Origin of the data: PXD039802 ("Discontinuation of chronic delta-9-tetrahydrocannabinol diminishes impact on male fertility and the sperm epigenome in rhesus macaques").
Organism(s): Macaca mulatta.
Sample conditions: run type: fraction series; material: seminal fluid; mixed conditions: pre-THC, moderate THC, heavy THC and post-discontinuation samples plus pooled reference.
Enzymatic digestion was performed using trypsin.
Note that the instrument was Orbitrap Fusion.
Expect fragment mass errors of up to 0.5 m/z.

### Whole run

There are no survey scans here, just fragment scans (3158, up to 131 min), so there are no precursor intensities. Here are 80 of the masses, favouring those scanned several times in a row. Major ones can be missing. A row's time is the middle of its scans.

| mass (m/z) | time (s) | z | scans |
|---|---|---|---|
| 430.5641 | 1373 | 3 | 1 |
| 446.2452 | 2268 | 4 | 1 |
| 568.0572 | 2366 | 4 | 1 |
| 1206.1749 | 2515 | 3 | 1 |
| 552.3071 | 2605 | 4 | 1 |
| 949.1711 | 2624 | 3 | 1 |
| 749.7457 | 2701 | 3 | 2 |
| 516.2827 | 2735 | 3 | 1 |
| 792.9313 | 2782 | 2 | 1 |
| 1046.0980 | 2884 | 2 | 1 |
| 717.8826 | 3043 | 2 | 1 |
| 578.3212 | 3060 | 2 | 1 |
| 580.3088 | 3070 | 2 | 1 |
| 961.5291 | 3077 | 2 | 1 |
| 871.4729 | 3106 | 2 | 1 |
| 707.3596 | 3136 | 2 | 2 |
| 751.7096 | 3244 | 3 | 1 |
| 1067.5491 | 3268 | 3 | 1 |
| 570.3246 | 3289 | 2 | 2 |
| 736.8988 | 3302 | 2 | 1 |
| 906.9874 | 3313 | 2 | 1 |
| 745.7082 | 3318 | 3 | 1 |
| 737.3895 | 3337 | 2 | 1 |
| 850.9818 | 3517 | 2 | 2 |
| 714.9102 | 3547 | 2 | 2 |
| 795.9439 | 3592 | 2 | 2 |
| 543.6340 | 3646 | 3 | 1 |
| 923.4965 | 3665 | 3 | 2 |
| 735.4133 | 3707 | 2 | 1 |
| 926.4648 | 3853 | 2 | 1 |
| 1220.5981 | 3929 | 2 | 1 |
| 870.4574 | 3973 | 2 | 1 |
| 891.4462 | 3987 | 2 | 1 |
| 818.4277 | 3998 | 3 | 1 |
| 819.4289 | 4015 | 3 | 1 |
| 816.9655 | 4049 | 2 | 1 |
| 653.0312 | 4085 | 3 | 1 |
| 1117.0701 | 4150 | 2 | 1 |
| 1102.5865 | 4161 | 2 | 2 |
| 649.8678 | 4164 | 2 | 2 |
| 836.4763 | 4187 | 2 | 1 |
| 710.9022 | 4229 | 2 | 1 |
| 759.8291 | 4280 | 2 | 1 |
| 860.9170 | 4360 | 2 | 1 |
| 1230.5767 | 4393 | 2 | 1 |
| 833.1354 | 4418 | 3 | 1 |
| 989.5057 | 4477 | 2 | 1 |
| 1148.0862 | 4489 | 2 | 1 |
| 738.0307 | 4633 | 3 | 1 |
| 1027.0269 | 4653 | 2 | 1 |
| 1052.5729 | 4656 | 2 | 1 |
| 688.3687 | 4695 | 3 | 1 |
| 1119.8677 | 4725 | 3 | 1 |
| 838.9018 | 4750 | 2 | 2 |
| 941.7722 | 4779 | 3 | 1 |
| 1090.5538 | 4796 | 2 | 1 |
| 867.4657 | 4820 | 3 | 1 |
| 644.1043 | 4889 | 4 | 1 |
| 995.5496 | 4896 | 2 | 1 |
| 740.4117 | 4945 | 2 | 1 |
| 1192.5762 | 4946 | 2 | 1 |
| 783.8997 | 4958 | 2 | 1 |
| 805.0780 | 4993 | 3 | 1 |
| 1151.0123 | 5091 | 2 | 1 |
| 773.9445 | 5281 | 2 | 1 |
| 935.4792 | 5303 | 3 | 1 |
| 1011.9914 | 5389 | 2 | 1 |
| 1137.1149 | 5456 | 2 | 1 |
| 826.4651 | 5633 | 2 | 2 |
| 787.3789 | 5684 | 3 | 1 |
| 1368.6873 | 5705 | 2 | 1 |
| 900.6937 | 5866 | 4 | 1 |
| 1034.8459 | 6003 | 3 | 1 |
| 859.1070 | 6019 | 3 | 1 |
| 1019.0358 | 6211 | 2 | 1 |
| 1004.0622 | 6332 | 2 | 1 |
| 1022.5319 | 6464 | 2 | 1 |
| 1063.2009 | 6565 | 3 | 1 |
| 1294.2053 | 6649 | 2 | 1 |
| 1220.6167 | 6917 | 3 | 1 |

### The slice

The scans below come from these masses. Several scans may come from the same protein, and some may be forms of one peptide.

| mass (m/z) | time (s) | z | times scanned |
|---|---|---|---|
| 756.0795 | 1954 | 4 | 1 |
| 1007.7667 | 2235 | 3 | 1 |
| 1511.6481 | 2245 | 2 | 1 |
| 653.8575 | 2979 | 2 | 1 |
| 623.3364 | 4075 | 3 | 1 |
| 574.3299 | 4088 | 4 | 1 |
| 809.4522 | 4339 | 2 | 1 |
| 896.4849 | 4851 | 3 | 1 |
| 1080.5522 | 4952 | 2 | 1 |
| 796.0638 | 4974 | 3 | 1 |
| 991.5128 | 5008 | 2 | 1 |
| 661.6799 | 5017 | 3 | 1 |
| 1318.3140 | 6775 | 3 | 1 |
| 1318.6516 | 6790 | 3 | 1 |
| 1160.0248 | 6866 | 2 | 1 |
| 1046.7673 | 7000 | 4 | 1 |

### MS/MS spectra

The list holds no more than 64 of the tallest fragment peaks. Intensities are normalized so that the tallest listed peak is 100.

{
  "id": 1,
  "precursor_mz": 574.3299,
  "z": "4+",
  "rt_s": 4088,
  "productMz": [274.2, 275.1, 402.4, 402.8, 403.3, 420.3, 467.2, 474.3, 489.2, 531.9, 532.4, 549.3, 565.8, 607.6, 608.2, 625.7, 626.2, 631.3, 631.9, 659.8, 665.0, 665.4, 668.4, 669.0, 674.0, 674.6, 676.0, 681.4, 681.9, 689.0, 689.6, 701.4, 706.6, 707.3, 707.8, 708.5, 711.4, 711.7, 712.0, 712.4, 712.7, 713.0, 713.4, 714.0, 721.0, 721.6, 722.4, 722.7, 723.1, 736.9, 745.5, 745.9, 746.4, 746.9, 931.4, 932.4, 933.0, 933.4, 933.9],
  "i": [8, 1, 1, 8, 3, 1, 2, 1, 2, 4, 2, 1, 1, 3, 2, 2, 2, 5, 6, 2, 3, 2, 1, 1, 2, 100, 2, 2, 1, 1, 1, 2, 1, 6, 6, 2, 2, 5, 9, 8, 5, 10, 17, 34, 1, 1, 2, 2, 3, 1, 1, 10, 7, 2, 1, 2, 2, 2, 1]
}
Proposed sequence: (+304.21)-DRLDEVK(+304.21)EQVAEVR
Confidence: very high, 99%
Source protein: Apolipoprotein E (APOE, Q28502)
Explained peaks:
ion	m/z
y2	274.2
b4(2+)	402.8
y3	403.3
y8(2+)	631.9
b12(3+)	674.6
y9(2+)	681.4
y6	701.4
y10(2+)	745.9

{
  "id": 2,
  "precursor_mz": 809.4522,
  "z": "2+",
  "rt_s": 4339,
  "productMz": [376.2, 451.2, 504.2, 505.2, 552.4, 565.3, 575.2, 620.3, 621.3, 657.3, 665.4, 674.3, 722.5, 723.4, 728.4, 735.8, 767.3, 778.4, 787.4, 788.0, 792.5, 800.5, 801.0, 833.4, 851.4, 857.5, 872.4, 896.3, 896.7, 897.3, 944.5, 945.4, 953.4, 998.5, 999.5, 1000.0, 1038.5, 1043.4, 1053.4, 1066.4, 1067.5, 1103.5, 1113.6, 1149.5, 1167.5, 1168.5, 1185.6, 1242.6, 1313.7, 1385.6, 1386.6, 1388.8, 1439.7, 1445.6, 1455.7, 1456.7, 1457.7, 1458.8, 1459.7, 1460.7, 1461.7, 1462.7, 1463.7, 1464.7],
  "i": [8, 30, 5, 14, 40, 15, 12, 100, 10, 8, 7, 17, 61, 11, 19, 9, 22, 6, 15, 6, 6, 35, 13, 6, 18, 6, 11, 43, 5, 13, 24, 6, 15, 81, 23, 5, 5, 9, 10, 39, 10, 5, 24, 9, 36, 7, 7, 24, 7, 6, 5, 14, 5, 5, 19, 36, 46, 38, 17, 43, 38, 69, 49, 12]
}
Proposed sequence: (+304.21)-AEDFEGLTK(+304.21)
Confidence: very high, 99%
Source protein: Opticin (EGK_01778, G7MEW1)
Explained peaks:
ion	m/z
b1	376.2
y1	451.2
b2	505.2
y2	552.4
b3	620.3
b3 M+1	621.3
y3	665.4
y4	722.5
y4 M+1	723.4
b4	767.3
precursor-H2O(2+)	800.5
y5-H2O	833.4
y5	851.4
b5	896.3
b6	953.4
y6	998.5
y6 M+1	999.5
a7	1038.5
b7	1066.4
b7 M+1	1067.5
y7	1113.6
b8-H2O	1149.5
b8	1167.5
b8 M+1	1168.5
y8	1242.6

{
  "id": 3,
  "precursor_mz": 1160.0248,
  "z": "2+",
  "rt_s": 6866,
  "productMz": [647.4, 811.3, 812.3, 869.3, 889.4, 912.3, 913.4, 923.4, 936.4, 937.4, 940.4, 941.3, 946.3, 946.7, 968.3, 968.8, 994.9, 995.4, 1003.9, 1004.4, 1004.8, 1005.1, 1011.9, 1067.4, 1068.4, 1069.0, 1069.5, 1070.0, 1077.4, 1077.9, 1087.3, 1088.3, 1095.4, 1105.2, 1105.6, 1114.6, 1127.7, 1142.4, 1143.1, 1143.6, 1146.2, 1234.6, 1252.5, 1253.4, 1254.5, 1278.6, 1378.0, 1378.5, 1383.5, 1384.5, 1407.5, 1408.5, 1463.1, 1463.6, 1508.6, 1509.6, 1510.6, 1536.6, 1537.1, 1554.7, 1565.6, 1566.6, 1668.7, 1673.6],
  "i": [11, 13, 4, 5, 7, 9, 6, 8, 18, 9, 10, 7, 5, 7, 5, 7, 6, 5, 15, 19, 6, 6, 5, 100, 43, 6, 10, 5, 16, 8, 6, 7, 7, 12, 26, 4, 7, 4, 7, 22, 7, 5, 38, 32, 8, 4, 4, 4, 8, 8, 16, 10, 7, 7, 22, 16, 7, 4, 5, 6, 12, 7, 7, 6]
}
Proposed sequence: (+304.21)-QDVC(+57.02)EMPNETGPC(+57.02)LAFF
Confidence: high, 90%
Source protein: Eppin (EPPIN, Q9BDL1)
Explained peaks:
ion	m/z
b3	647.4
y7	811.3
y7 M+1	812.3
y8	912.3
y8 M+1	913.4
b5	936.4
b5 M+1	937.4
b6	1067.4
b6 M+1	1068.4
y11-H2O	1234.6
y11	1252.5
y11 M+1	1253.4
b8	1278.6
y12	1383.5
y12 M+1	1384.5
b9	1407.5
b9 M+1	1408.5
b10	1508.6
b10 M+1	1509.6
b11	1565.6
b11 M+1	1566.6

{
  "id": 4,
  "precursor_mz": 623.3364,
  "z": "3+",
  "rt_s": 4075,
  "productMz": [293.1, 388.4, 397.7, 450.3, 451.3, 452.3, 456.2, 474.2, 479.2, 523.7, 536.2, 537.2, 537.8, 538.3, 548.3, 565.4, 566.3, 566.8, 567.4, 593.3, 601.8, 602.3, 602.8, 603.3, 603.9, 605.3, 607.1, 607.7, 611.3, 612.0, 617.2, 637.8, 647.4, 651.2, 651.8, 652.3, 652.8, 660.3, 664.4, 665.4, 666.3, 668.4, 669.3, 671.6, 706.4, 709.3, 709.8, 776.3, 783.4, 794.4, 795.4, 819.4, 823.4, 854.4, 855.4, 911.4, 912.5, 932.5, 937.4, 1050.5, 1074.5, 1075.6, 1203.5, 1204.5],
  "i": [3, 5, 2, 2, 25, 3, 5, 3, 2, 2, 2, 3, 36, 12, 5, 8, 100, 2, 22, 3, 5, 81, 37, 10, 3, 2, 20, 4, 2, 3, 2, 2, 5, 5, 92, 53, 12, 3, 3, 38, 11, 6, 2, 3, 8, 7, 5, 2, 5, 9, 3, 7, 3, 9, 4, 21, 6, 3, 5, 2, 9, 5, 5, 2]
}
Proposed sequence: (+304.21)-TYVDAGYEVDK(+304.21)
Confidence: very high, 99%
Source protein: Chitotriosidase-1 (CHIT1, F7E1Y2)
Explained peaks:
ion	m/z
y4(2+)	397.7
y1	451.3
y1 M+1	452.3
b6(2+)	456.2
y5(2+)	479.2
b7(2+)	537.8
y2-H2O	548.3
y2	566.3
b8-H2O(2+)	593.3
b8(2+)	602.3
y3-H2O	647.4
b9(2+)	651.8
y3	665.4
y3 M+1	666.3
b3	668.4
b3 M+1	669.3
b10(2+)	709.3
b4	783.4
y4	794.4
y4 M+1	795.4
b5	854.4
b5 M+1	855.4
b6	911.4
b6 M+1	912.5
b7	1074.5
b7 M+1	1075.6
b8	1203.5
b8 M+1	1204.5

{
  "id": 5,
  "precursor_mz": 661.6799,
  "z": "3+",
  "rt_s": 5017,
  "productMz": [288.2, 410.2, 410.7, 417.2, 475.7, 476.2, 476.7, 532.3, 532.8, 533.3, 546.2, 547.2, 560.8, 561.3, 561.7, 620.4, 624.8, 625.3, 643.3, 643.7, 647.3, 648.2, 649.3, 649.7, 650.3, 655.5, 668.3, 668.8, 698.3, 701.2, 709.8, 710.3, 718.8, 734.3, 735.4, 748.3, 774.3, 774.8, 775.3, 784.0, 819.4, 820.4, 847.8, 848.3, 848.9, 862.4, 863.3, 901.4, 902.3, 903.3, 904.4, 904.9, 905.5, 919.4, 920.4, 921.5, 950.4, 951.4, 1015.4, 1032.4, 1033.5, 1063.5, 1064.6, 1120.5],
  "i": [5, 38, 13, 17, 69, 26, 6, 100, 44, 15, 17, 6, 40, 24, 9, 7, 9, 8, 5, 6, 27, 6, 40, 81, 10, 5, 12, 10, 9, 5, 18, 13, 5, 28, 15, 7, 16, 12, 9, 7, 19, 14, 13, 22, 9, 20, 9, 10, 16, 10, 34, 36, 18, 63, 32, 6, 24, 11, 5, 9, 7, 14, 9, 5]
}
Proposed sequence: (+304.21)-SEVQAMLGQSTEELR isolated at M+1
Confidence: very high, 99%
Source protein: Apolipoprotein E (APOE, Q28502)
Explained peaks:
ion	m/z
y2	288.2
b5(2+)	410.2
y3	417.2
b6(2+)	475.7
b7(2+)	532.3
y4	546.2
y4 M+1	547.2
b8(2+)	560.8
b3	620.4
b9(2+)	624.8
y5	647.3
y5 M+1	648.2
precursor-H2O(3+)	655.5
b10(2+)	668.3
b11-H2O(2+)	709.8
b11(2+)	718.8
y6	734.3
y6 M+1	735.4
b4	748.3
b12-H2O(2+)	774.3
b5	819.4
b13(2+)	848.3
y7	862.4
y7 M+1	863.3
y8-H2O	901.4
y8-NH3	902.3
y8-NH3 M+1	903.3
b14(2+)	904.9
y8	919.4
y8 M+1	920.4
b6	950.4
b6 M+1	951.4
y9-NH3	1015.4
y9	1032.4
y9 M+1	1033.5
b7	1063.5
b7 M+1	1064.6
b8	1120.5

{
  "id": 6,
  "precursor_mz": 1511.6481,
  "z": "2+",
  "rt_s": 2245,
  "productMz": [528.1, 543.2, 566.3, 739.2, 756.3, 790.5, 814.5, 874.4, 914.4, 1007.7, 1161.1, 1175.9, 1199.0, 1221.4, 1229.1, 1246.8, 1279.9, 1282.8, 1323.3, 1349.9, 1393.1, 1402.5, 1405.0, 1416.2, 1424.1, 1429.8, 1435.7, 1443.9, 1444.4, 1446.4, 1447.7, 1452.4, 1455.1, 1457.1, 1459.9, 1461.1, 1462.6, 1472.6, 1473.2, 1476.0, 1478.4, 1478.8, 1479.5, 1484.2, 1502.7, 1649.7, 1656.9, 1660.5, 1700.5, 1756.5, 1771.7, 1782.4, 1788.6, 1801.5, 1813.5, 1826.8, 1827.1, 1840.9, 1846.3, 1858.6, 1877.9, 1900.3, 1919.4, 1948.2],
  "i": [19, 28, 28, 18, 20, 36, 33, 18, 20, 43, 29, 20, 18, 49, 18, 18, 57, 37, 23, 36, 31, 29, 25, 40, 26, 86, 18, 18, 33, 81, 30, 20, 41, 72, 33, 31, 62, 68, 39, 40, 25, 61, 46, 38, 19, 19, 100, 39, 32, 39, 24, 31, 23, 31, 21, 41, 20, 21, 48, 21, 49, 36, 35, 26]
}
Proposed sequence: (+304.21)-GSYGSGGGSYGSGGGGGGHGSYGSGSSSGGYR isolated at M+1
Confidence: high, 90%
Source protein: Keratin, type II cytoskeletal 1 (EGK_03685, A0A8J8YEW4) (or a close relative)
Explained peaks:
ion	m/z
b5	756.3
y10	914.4
y13	1221.4
b31(2+)	1424.1
b14	1435.7
y16	1472.6
y20	1700.5

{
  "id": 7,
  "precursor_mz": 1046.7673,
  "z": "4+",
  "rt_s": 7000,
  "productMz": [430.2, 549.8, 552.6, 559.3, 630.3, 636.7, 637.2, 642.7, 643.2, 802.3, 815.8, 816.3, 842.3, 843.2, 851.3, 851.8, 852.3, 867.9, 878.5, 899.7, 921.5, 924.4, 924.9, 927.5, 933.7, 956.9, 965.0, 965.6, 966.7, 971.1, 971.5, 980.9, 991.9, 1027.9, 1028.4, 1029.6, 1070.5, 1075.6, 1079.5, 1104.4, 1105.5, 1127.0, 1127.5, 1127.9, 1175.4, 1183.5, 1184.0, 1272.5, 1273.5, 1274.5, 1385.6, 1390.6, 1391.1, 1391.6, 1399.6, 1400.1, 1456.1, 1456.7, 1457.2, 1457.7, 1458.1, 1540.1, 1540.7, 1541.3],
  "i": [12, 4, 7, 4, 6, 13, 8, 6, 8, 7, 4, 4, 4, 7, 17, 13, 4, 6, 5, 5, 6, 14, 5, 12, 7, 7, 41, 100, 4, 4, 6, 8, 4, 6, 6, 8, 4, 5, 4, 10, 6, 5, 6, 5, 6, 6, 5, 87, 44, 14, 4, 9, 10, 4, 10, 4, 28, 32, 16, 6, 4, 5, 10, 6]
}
Proposed sequence: (+304.21)-LHDNENAWSGDSAPVELILSDETLPAPEFTAEPASR isolated at M+1
Confidence: very high, 98%
Source protein: Alpha-1-B glycoprotein (A1BG, F7FJQ0)
Explained peaks:
ion	m/z
y4	430.2
b7(2+)	549.8
y5	559.3
y6	630.3
y12(2+)	636.7
b12(2+)	815.8
b13(2+)	851.3
y8	878.5
y18(2+)	965.6
y10	1104.4
y10 M+1	1105.5
b18(2+)	1127.0
y11	1175.4
b19(2+)	1183.5
y12	1272.5
y12 M+1	1273.5
y13	1385.6
b23-H2O(2+)	1390.6
b23(2+)	1399.6
b24(2+)	1456.7
b26(2+)	1540.7

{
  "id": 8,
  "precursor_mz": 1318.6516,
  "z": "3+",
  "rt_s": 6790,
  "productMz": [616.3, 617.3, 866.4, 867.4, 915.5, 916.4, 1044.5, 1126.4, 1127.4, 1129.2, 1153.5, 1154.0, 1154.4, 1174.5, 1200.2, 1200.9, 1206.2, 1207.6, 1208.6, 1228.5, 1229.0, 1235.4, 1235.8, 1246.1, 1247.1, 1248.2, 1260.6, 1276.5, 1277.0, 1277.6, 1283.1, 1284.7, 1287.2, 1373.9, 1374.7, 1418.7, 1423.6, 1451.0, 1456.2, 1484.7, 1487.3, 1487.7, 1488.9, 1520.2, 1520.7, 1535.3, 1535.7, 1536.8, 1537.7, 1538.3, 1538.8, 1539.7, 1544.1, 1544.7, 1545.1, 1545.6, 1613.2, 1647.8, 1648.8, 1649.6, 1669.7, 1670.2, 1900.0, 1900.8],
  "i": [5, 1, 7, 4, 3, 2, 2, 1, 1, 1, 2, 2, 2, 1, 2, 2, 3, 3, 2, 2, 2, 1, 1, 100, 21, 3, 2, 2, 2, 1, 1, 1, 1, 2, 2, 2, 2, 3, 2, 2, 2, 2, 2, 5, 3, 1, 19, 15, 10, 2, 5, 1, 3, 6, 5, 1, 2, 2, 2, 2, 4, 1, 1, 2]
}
Proposed sequence: (+304.21)-FGLEDPEDDIC(+57.02)K(+304.21)YDFVEVEEPSDGTILGR isolated at M+1
Confidence: high, 90%
Source protein: Platelet-derived growth factor C (PDGFC, A0A5F8ACQ3)
Explained peaks:
ion	m/z
y6	616.3
y6 M+1	617.3
b5	866.4
b5 M+1	867.4
y9	915.5
y9 M+1	916.4
y10	1044.5
b14(2+)	1154.0
b8	1207.6
b8 M+1	1208.6
y21(2+)	1373.9
b10-NH3	1418.7
b20(2+)	1520.2
y24-NH3(2+) or y24-H2O(2+)	1535.7
y24(2+)	1544.7
y15	1647.8
y15 M+1	1648.8

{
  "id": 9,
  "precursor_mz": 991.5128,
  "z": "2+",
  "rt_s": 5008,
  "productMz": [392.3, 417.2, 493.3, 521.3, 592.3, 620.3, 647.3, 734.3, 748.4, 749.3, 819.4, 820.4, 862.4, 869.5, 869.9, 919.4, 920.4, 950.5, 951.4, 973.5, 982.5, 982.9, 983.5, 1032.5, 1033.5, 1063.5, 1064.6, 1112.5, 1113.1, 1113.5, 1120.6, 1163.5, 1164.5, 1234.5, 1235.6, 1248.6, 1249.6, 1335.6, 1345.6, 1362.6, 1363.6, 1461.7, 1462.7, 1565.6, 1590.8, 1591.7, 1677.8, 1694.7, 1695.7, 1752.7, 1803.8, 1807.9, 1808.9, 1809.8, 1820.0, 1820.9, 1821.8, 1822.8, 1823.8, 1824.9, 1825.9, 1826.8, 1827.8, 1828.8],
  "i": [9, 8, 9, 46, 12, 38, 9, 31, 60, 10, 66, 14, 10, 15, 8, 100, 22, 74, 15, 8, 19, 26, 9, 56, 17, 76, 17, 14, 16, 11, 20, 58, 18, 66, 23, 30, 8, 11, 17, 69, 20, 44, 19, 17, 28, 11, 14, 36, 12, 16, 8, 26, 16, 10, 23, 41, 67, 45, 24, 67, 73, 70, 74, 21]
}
Proposed sequence: (+304.21)-SEVQAMLGQSTEELR
Confidence: very high, 99%
Source protein: Apolipoprotein E (APOE, Q28502)
Explained peaks:
ion	m/z
b1	392.3
y3	417.2
a2	493.3
b2	521.3
a3	592.3
b3	620.3
y5	647.3
y6	734.3
b4	748.4
b4 M+1	749.3
b5	819.4
b5 M+1	820.4
y7	862.4
y8	919.4
y8 M+1	920.4
b6	950.5
b6 M+1	951.4
precursor-H2O(2+)	982.5
y9	1032.5
y9 M+1	1033.5
b7	1063.5
b7 M+1	1064.6
b8	1120.6
y10	1163.5
y10 M+1	1164.5
y11	1234.5
y11 M+1	1235.6
b9	1248.6
b9 M+1	1249.6
b10	1335.6
y12-NH3	1345.6
y12	1362.6
y12 M+1	1363.6
y13	1461.7
y13 M+1	1462.7
b12	1565.6
y14	1590.8
y14 M+1	1591.7
b13-NH3	1677.8
b13	1694.7
b13 M+1	1695.7
b14	1807.9
b14 M+1	1808.9

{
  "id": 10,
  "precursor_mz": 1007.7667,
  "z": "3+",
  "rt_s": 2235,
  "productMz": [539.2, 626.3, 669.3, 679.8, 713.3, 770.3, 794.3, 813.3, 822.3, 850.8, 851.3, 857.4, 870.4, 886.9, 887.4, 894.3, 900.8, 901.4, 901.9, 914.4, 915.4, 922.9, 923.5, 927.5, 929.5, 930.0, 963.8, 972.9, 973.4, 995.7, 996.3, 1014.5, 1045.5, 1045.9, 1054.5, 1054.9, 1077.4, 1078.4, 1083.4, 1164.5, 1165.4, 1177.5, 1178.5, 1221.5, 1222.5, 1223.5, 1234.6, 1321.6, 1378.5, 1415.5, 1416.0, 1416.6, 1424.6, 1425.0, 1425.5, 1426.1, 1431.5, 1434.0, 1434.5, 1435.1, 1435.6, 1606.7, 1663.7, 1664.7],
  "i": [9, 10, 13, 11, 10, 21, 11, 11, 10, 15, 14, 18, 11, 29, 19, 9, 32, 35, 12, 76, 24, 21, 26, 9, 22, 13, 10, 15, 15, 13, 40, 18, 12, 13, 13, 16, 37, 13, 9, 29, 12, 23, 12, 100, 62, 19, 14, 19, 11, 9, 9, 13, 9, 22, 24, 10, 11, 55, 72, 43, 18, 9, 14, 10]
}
Proposed sequence: (+304.21)-GSYGSGGGSYGSGGGGGGHGSYGSGSSSGGYR
Confidence: very high, 99%
Source protein: Keratin, type II cytoskeletal 1 (EGK_03685, A0A8J8YEW4) (or a close relative)
Explained peaks:
ion	m/z
y5	539.2
y6	626.3
b4	669.3
y14(2+)	679.8
y7	713.3
y8	770.3
y18(2+)	794.3
b6	813.3
y19(2+)	822.3
y20(2+)	850.8
y9	857.4
b7	870.4
y21(2+)	894.3
b19(2+)	901.4
y10	914.4
y10 M+1	915.4
y22(2+)	922.9
b8	927.5
b20(2+)	929.5
b21(2+)	972.9
b9	1014.5
b22-H2O(2+)	1045.5
b22(2+)	1054.9
y11	1077.4
y11 M+1	1078.4
b23(2+)	1083.4
y12	1164.5
y12 M+1	1165.4
b10	1177.5
b10 M+1	1178.5
y13	1221.5
y13 M+1	1222.5
b11	1234.6
b12	1321.6
b13	1378.5
y15	1415.5
b31(2+)	1424.6
b17	1606.7
b18	1663.7
b18 M+1	1664.7

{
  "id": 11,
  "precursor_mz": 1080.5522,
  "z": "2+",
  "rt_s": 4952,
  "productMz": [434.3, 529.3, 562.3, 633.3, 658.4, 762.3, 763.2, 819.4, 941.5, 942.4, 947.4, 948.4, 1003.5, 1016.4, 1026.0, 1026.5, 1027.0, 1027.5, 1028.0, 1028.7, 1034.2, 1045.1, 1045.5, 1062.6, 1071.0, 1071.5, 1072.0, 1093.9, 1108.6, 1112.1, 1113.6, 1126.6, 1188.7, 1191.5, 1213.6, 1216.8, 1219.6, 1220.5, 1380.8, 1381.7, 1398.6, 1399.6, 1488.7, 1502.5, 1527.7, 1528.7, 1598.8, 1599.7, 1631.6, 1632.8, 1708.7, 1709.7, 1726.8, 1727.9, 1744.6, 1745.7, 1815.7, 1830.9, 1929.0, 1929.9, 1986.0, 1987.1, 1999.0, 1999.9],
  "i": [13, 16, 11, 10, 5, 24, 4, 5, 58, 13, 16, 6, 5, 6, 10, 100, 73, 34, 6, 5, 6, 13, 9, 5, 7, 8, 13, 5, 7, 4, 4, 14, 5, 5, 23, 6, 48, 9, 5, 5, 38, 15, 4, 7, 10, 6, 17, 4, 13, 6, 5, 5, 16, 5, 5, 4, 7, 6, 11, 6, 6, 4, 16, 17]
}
Proposed sequence: (+304.21)-Q(+0.98)QAEGQSGQPWELALGR
Confidence: very high, 99%
Source protein: Apolipoprotein E (APOE, Q28502)
Explained peaks:
ion	m/z
b1	434.3
y5	529.3
b2	562.3
b3	633.3
y6	658.4
b4	762.3
b4 M+1	763.2
b5	819.4
y8	941.5
y8 M+1	942.4
b6	947.4
b6 M+1	948.4
b7-H2O	1016.4
precursor-H2O(2+)	1071.5
y10-H2O	1108.6
y10	1126.6
a9	1191.5
y11	1213.6
b9	1219.6
b9 M+1	1220.5
y13-H2O	1380.8
y13-NH3	1381.7
y13	1398.6
y13 M+1	1399.6
y14	1527.7
y14 M+1	1528.7
y15	1598.8
y15 M+1	1599.7
b12	1631.6
y16-H2O	1708.7
y16-H2O M+1	1709.7
y16	1726.8
b15	1929.0
b15 M+1	1929.9
b16	1986.0
b16 M+1	1987.1

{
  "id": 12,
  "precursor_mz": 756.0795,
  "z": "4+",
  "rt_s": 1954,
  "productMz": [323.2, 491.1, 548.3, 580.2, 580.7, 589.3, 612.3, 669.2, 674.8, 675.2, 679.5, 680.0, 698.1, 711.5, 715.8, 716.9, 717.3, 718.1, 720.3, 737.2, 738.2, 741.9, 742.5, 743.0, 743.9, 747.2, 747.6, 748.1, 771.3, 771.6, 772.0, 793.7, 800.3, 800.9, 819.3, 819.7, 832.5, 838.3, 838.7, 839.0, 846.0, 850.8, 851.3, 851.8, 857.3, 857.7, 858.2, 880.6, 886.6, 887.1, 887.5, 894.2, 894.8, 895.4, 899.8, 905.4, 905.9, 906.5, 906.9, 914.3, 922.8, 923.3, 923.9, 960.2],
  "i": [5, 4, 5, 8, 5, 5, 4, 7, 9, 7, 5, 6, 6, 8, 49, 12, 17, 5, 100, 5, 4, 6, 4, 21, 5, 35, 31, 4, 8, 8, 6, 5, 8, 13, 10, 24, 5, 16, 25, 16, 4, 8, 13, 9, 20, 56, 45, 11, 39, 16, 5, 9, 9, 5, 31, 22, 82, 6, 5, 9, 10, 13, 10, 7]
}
Same neutral mass as scan 10, at another charge, but 5 min earlier. The peaks in common include scan 10's y9, y10, y20(2+), y21(2+) and y22(2+).
Proposed sequence: (+304.21)-GSYGSGGGSYGSGGGGGGHGSYGSGSSSGGYR
Confidence: high, 90%
Source protein: Keratin, type II cytoskeletal 1 (EGK_03685, A0A8J8YEW4) (or a close relative)
Explained peaks:
ion	m/z
b3	612.3
b18(2+)	832.5
y20(2+)	851.3
y9	857.3
y21(2+)	894.2
y10	914.3
y22(2+)	923.3

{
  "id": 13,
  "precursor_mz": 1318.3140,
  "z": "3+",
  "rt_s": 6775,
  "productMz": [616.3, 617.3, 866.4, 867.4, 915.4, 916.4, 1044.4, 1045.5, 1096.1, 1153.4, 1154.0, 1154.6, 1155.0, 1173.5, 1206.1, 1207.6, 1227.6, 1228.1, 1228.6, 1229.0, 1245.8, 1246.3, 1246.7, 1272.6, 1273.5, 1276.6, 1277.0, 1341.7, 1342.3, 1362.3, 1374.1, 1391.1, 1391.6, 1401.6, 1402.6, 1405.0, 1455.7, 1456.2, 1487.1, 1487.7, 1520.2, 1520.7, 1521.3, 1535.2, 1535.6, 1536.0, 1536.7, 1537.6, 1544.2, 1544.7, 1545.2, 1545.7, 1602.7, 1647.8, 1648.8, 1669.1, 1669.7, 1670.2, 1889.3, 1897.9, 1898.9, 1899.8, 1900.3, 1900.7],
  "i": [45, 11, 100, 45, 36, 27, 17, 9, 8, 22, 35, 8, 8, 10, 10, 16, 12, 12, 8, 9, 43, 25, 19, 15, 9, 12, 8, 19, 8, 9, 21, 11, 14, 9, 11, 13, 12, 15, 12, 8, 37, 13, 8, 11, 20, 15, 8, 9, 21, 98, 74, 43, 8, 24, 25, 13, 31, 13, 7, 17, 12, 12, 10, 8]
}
Proposed sequence: (+304.21)-FGLEDPEDDIC(+57.02)K(+304.21)YDFVEVEEPSDGTILGR
Confidence: high, 90%
Source protein: Platelet-derived growth factor C (PDGFC, A0A5F8ACQ3)
Explained peaks:
ion	m/z
y6	616.3
y6 M+1	617.3
b5	866.4
b5 M+1	867.4
y9	915.4
y10	1044.4
y10 M+1	1045.5
b13(2+)	1096.1
b14(2+)	1154.0
y11	1173.5
b8	1207.6
y12	1272.6
y12 M+1	1273.5
b16(2+)	1276.6
y21(2+)	1374.1
b18(2+)	1391.1
y13	1401.6
b19(2+)	1455.7
y23-NH3(2+)	1487.7
b20(2+)	1520.2
y24-H2O(2+)	1535.2
y24(2+)	1544.7
b22-H2O(2+)	1602.7
y15	1647.8
y15 M+1	1648.8
b23(2+)	1669.7

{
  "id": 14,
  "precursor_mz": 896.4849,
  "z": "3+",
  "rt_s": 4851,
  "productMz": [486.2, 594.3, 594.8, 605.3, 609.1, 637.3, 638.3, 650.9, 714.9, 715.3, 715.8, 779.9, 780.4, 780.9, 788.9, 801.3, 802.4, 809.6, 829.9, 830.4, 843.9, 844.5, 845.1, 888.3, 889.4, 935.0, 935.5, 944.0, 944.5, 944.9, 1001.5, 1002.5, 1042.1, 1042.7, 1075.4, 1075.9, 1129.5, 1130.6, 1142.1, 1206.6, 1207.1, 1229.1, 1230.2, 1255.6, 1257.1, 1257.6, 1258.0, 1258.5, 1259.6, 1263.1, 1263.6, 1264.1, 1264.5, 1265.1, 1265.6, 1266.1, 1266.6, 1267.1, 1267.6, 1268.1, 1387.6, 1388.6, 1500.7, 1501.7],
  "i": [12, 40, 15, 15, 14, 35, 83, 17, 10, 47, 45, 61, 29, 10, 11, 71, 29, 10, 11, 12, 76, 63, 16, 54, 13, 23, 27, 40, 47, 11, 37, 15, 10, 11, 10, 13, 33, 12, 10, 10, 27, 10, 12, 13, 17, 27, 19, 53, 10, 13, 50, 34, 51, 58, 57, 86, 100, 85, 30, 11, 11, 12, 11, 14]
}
Proposed sequence: (+304.21)-AYK(+304.21)SELEEQLSPVAEETR
Confidence: very high, 99%
Source protein: Apolipoprotein E (APOE, Q28502)
Explained peaks:
ion	m/z
b3(2+)	486.2
b5(2+)	594.3
y5	605.3
b6(2+)	650.9
b7(2+)	715.3
b8(2+)	779.9
y7	801.3
y7 M+1	802.4
b9(2+)	843.9
y8	888.3
y8 M+1	889.4
b11-H2O(2+)	935.0
b11(2+)	944.5
y9	1001.5
y9 M+1	1002.5
b13(2+)	1042.1
y16(2+)	1075.4
y10	1129.5
y10 M+1	1130.6
b15(2+)	1142.1
b16(2+)	1207.1
b17(2+)	1257.6
y11	1258.5
y11 M+1	1259.6
y12	1387.6
y12 M+1	1388.6
y13	1500.7

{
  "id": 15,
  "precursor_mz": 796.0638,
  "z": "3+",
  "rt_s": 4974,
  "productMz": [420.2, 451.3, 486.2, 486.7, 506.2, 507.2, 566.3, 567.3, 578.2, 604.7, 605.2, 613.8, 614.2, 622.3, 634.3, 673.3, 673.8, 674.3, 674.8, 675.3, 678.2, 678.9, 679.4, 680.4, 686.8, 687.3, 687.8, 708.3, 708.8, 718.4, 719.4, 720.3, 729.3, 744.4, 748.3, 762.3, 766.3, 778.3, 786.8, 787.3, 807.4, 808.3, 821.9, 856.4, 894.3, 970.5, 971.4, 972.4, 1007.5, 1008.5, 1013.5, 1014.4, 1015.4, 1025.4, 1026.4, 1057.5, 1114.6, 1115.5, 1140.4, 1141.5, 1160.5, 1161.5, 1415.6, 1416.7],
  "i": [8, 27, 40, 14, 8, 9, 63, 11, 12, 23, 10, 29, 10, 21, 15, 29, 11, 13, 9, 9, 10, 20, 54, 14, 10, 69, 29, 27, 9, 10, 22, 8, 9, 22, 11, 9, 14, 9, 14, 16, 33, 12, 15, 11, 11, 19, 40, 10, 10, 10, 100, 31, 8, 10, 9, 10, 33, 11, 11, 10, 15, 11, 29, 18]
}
Proposed sequence: (+304.21)-DWLHDPSAFPGDAGEQAIR
Confidence: very high, 99%
Source protein: Vinculin (VCL, F7HSL6)
Explained peaks:
ion	m/z
b1	420.2
b5(2+)	486.2
y10(2+)	507.2
b7(2+) or a2	578.2
b8(2+)	613.8
y6	673.3
b9-H2O(2+)	678.2
b9(2+)	687.3
y14(2+)	708.3
b3	719.4
b3 M+1	720.3
y7	744.4
y15(2+)	766.3
b12(2+)	821.9
b4	856.4
b5	971.4
b5 M+1	972.4
y10	1013.5
y11	1160.5
y11 M+1	1161.5
y14	1415.6
y14 M+1	1416.7

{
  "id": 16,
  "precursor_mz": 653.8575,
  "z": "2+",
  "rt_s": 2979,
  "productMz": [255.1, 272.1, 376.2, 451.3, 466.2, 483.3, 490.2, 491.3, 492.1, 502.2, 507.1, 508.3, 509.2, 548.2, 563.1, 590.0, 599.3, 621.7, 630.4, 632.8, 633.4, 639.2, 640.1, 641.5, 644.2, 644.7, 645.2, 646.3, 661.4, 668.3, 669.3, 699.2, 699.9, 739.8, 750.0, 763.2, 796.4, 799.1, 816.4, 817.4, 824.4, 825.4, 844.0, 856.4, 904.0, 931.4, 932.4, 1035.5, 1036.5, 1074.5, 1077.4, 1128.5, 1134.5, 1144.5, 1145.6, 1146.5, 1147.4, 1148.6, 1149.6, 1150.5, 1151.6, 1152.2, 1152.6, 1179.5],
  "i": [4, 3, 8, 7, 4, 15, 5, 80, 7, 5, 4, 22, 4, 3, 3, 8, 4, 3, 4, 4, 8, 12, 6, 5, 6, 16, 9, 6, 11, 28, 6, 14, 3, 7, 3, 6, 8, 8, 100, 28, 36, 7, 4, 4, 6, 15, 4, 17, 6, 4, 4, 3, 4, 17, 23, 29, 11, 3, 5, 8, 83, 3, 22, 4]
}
Proposed sequence: (+304.21)-ADGLYPNPR
Confidence: very high, 99%
Source protein: Chitotriosidase-1 (CHIT1, F7E1Y2)
Explained peaks:
ion	m/z
y2-NH3	255.1
y2	272.1
b1	376.2
y4	483.3
b2	491.3
b2 M+1	492.1
b3	548.2
a4	633.4
precursor-H2O(2+)	644.7
b4	661.4
a5	796.4
y7	816.4
y7 M+1	817.4
b5	824.4
b5 M+1	825.4
y8	931.4
y8 M+1	932.4
b7	1035.5
b7 M+1	1036.5

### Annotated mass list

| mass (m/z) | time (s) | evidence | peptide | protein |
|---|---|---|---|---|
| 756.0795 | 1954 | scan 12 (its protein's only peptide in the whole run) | (+304.21)-GSYGSGGGSYGSGGGGGGHGSYGSGSSSGGYR | Keratin, type II cytoskeletal 1 (A0A8J8YEW4) (or a close relative) (rests on one peptide) |
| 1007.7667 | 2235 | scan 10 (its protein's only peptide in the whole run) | (+304.21)-GSYGSGGGSYGSGGGGGGHGSYGSGSSSGGYR | Keratin, type II cytoskeletal 1 (A0A8J8YEW4) (or a close relative) (rests on one peptide) |
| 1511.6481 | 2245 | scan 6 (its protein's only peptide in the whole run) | (+304.21)-GSYGSGGGSYGSGGGGGGHGSYGSGSSSGGYR isolated at M+1 | Keratin, type II cytoskeletal 1 (A0A8J8YEW4) (or a close relative) (rests on one peptide) |
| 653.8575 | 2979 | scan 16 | (+304.21)-ADGLYPNPR | CHIT1 |
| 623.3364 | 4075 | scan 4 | (+304.21)-TYVDAGYEVDK(+304.21) | CHIT1 |
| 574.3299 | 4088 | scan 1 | (+304.21)-DRLDEVK(+304.21)EQVAEVR | APOE |
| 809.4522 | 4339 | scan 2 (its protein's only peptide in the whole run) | (+304.21)-AEDFEGLTK(+304.21) | Opticin (G7MEW1) (rests on one peptide) |
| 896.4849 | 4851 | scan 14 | (+304.21)-AYK(+304.21)SELEEQLSPVAEETR | APOE |
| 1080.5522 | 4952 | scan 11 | (+304.21)-Q(+0.98)QAEGQSGQPWELALGR | APOE |
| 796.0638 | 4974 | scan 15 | (+304.21)-DWLHDPSAFPGDAGEQAIR | VCL |
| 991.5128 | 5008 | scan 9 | (+304.21)-SEVQAMLGQSTEELR | APOE |
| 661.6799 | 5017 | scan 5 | (+304.21)-SEVQAMLGQSTEELR isolated at M+1 | APOE |
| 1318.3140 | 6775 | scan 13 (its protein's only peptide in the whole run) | (+304.21)-FGLEDPEDDIC(+57.02)K(+304.21)YDFVEVEEPSDGTILGR | PDGFC (rests on one peptide) |
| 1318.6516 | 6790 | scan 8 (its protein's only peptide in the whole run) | (+304.21)-FGLEDPEDDIC(+57.02)K(+304.21)YDFVEVEEPSDGTILGR isolated at M+1 | PDGFC (rests on one peptide) |
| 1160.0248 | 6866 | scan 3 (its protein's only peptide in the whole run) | (+304.21)-QDVC(+57.02)EMPNETGPC(+57.02)LAFF | EPPIN (rests on one peptide) |
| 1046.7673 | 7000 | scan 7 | (+304.21)-LHDNENAWSGDSAPVELILSDETLPAPEFTAEPASR isolated at M+1 | A1BG |

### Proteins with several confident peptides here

- Scans 1, 5, 9, 11 and 14: 4 peptides of Apolipoprotein E (APOE, Q28502). These scans cover residues 34-50, 91-108, 138-152 and 223-236 of its 295 residues.
- Scans 4 and 16: 2 peptides of Chitotriosidase-1 (CHIT1, F7E1Y2). These scans cover residues 204-214 and 439-447 of its 481 residues.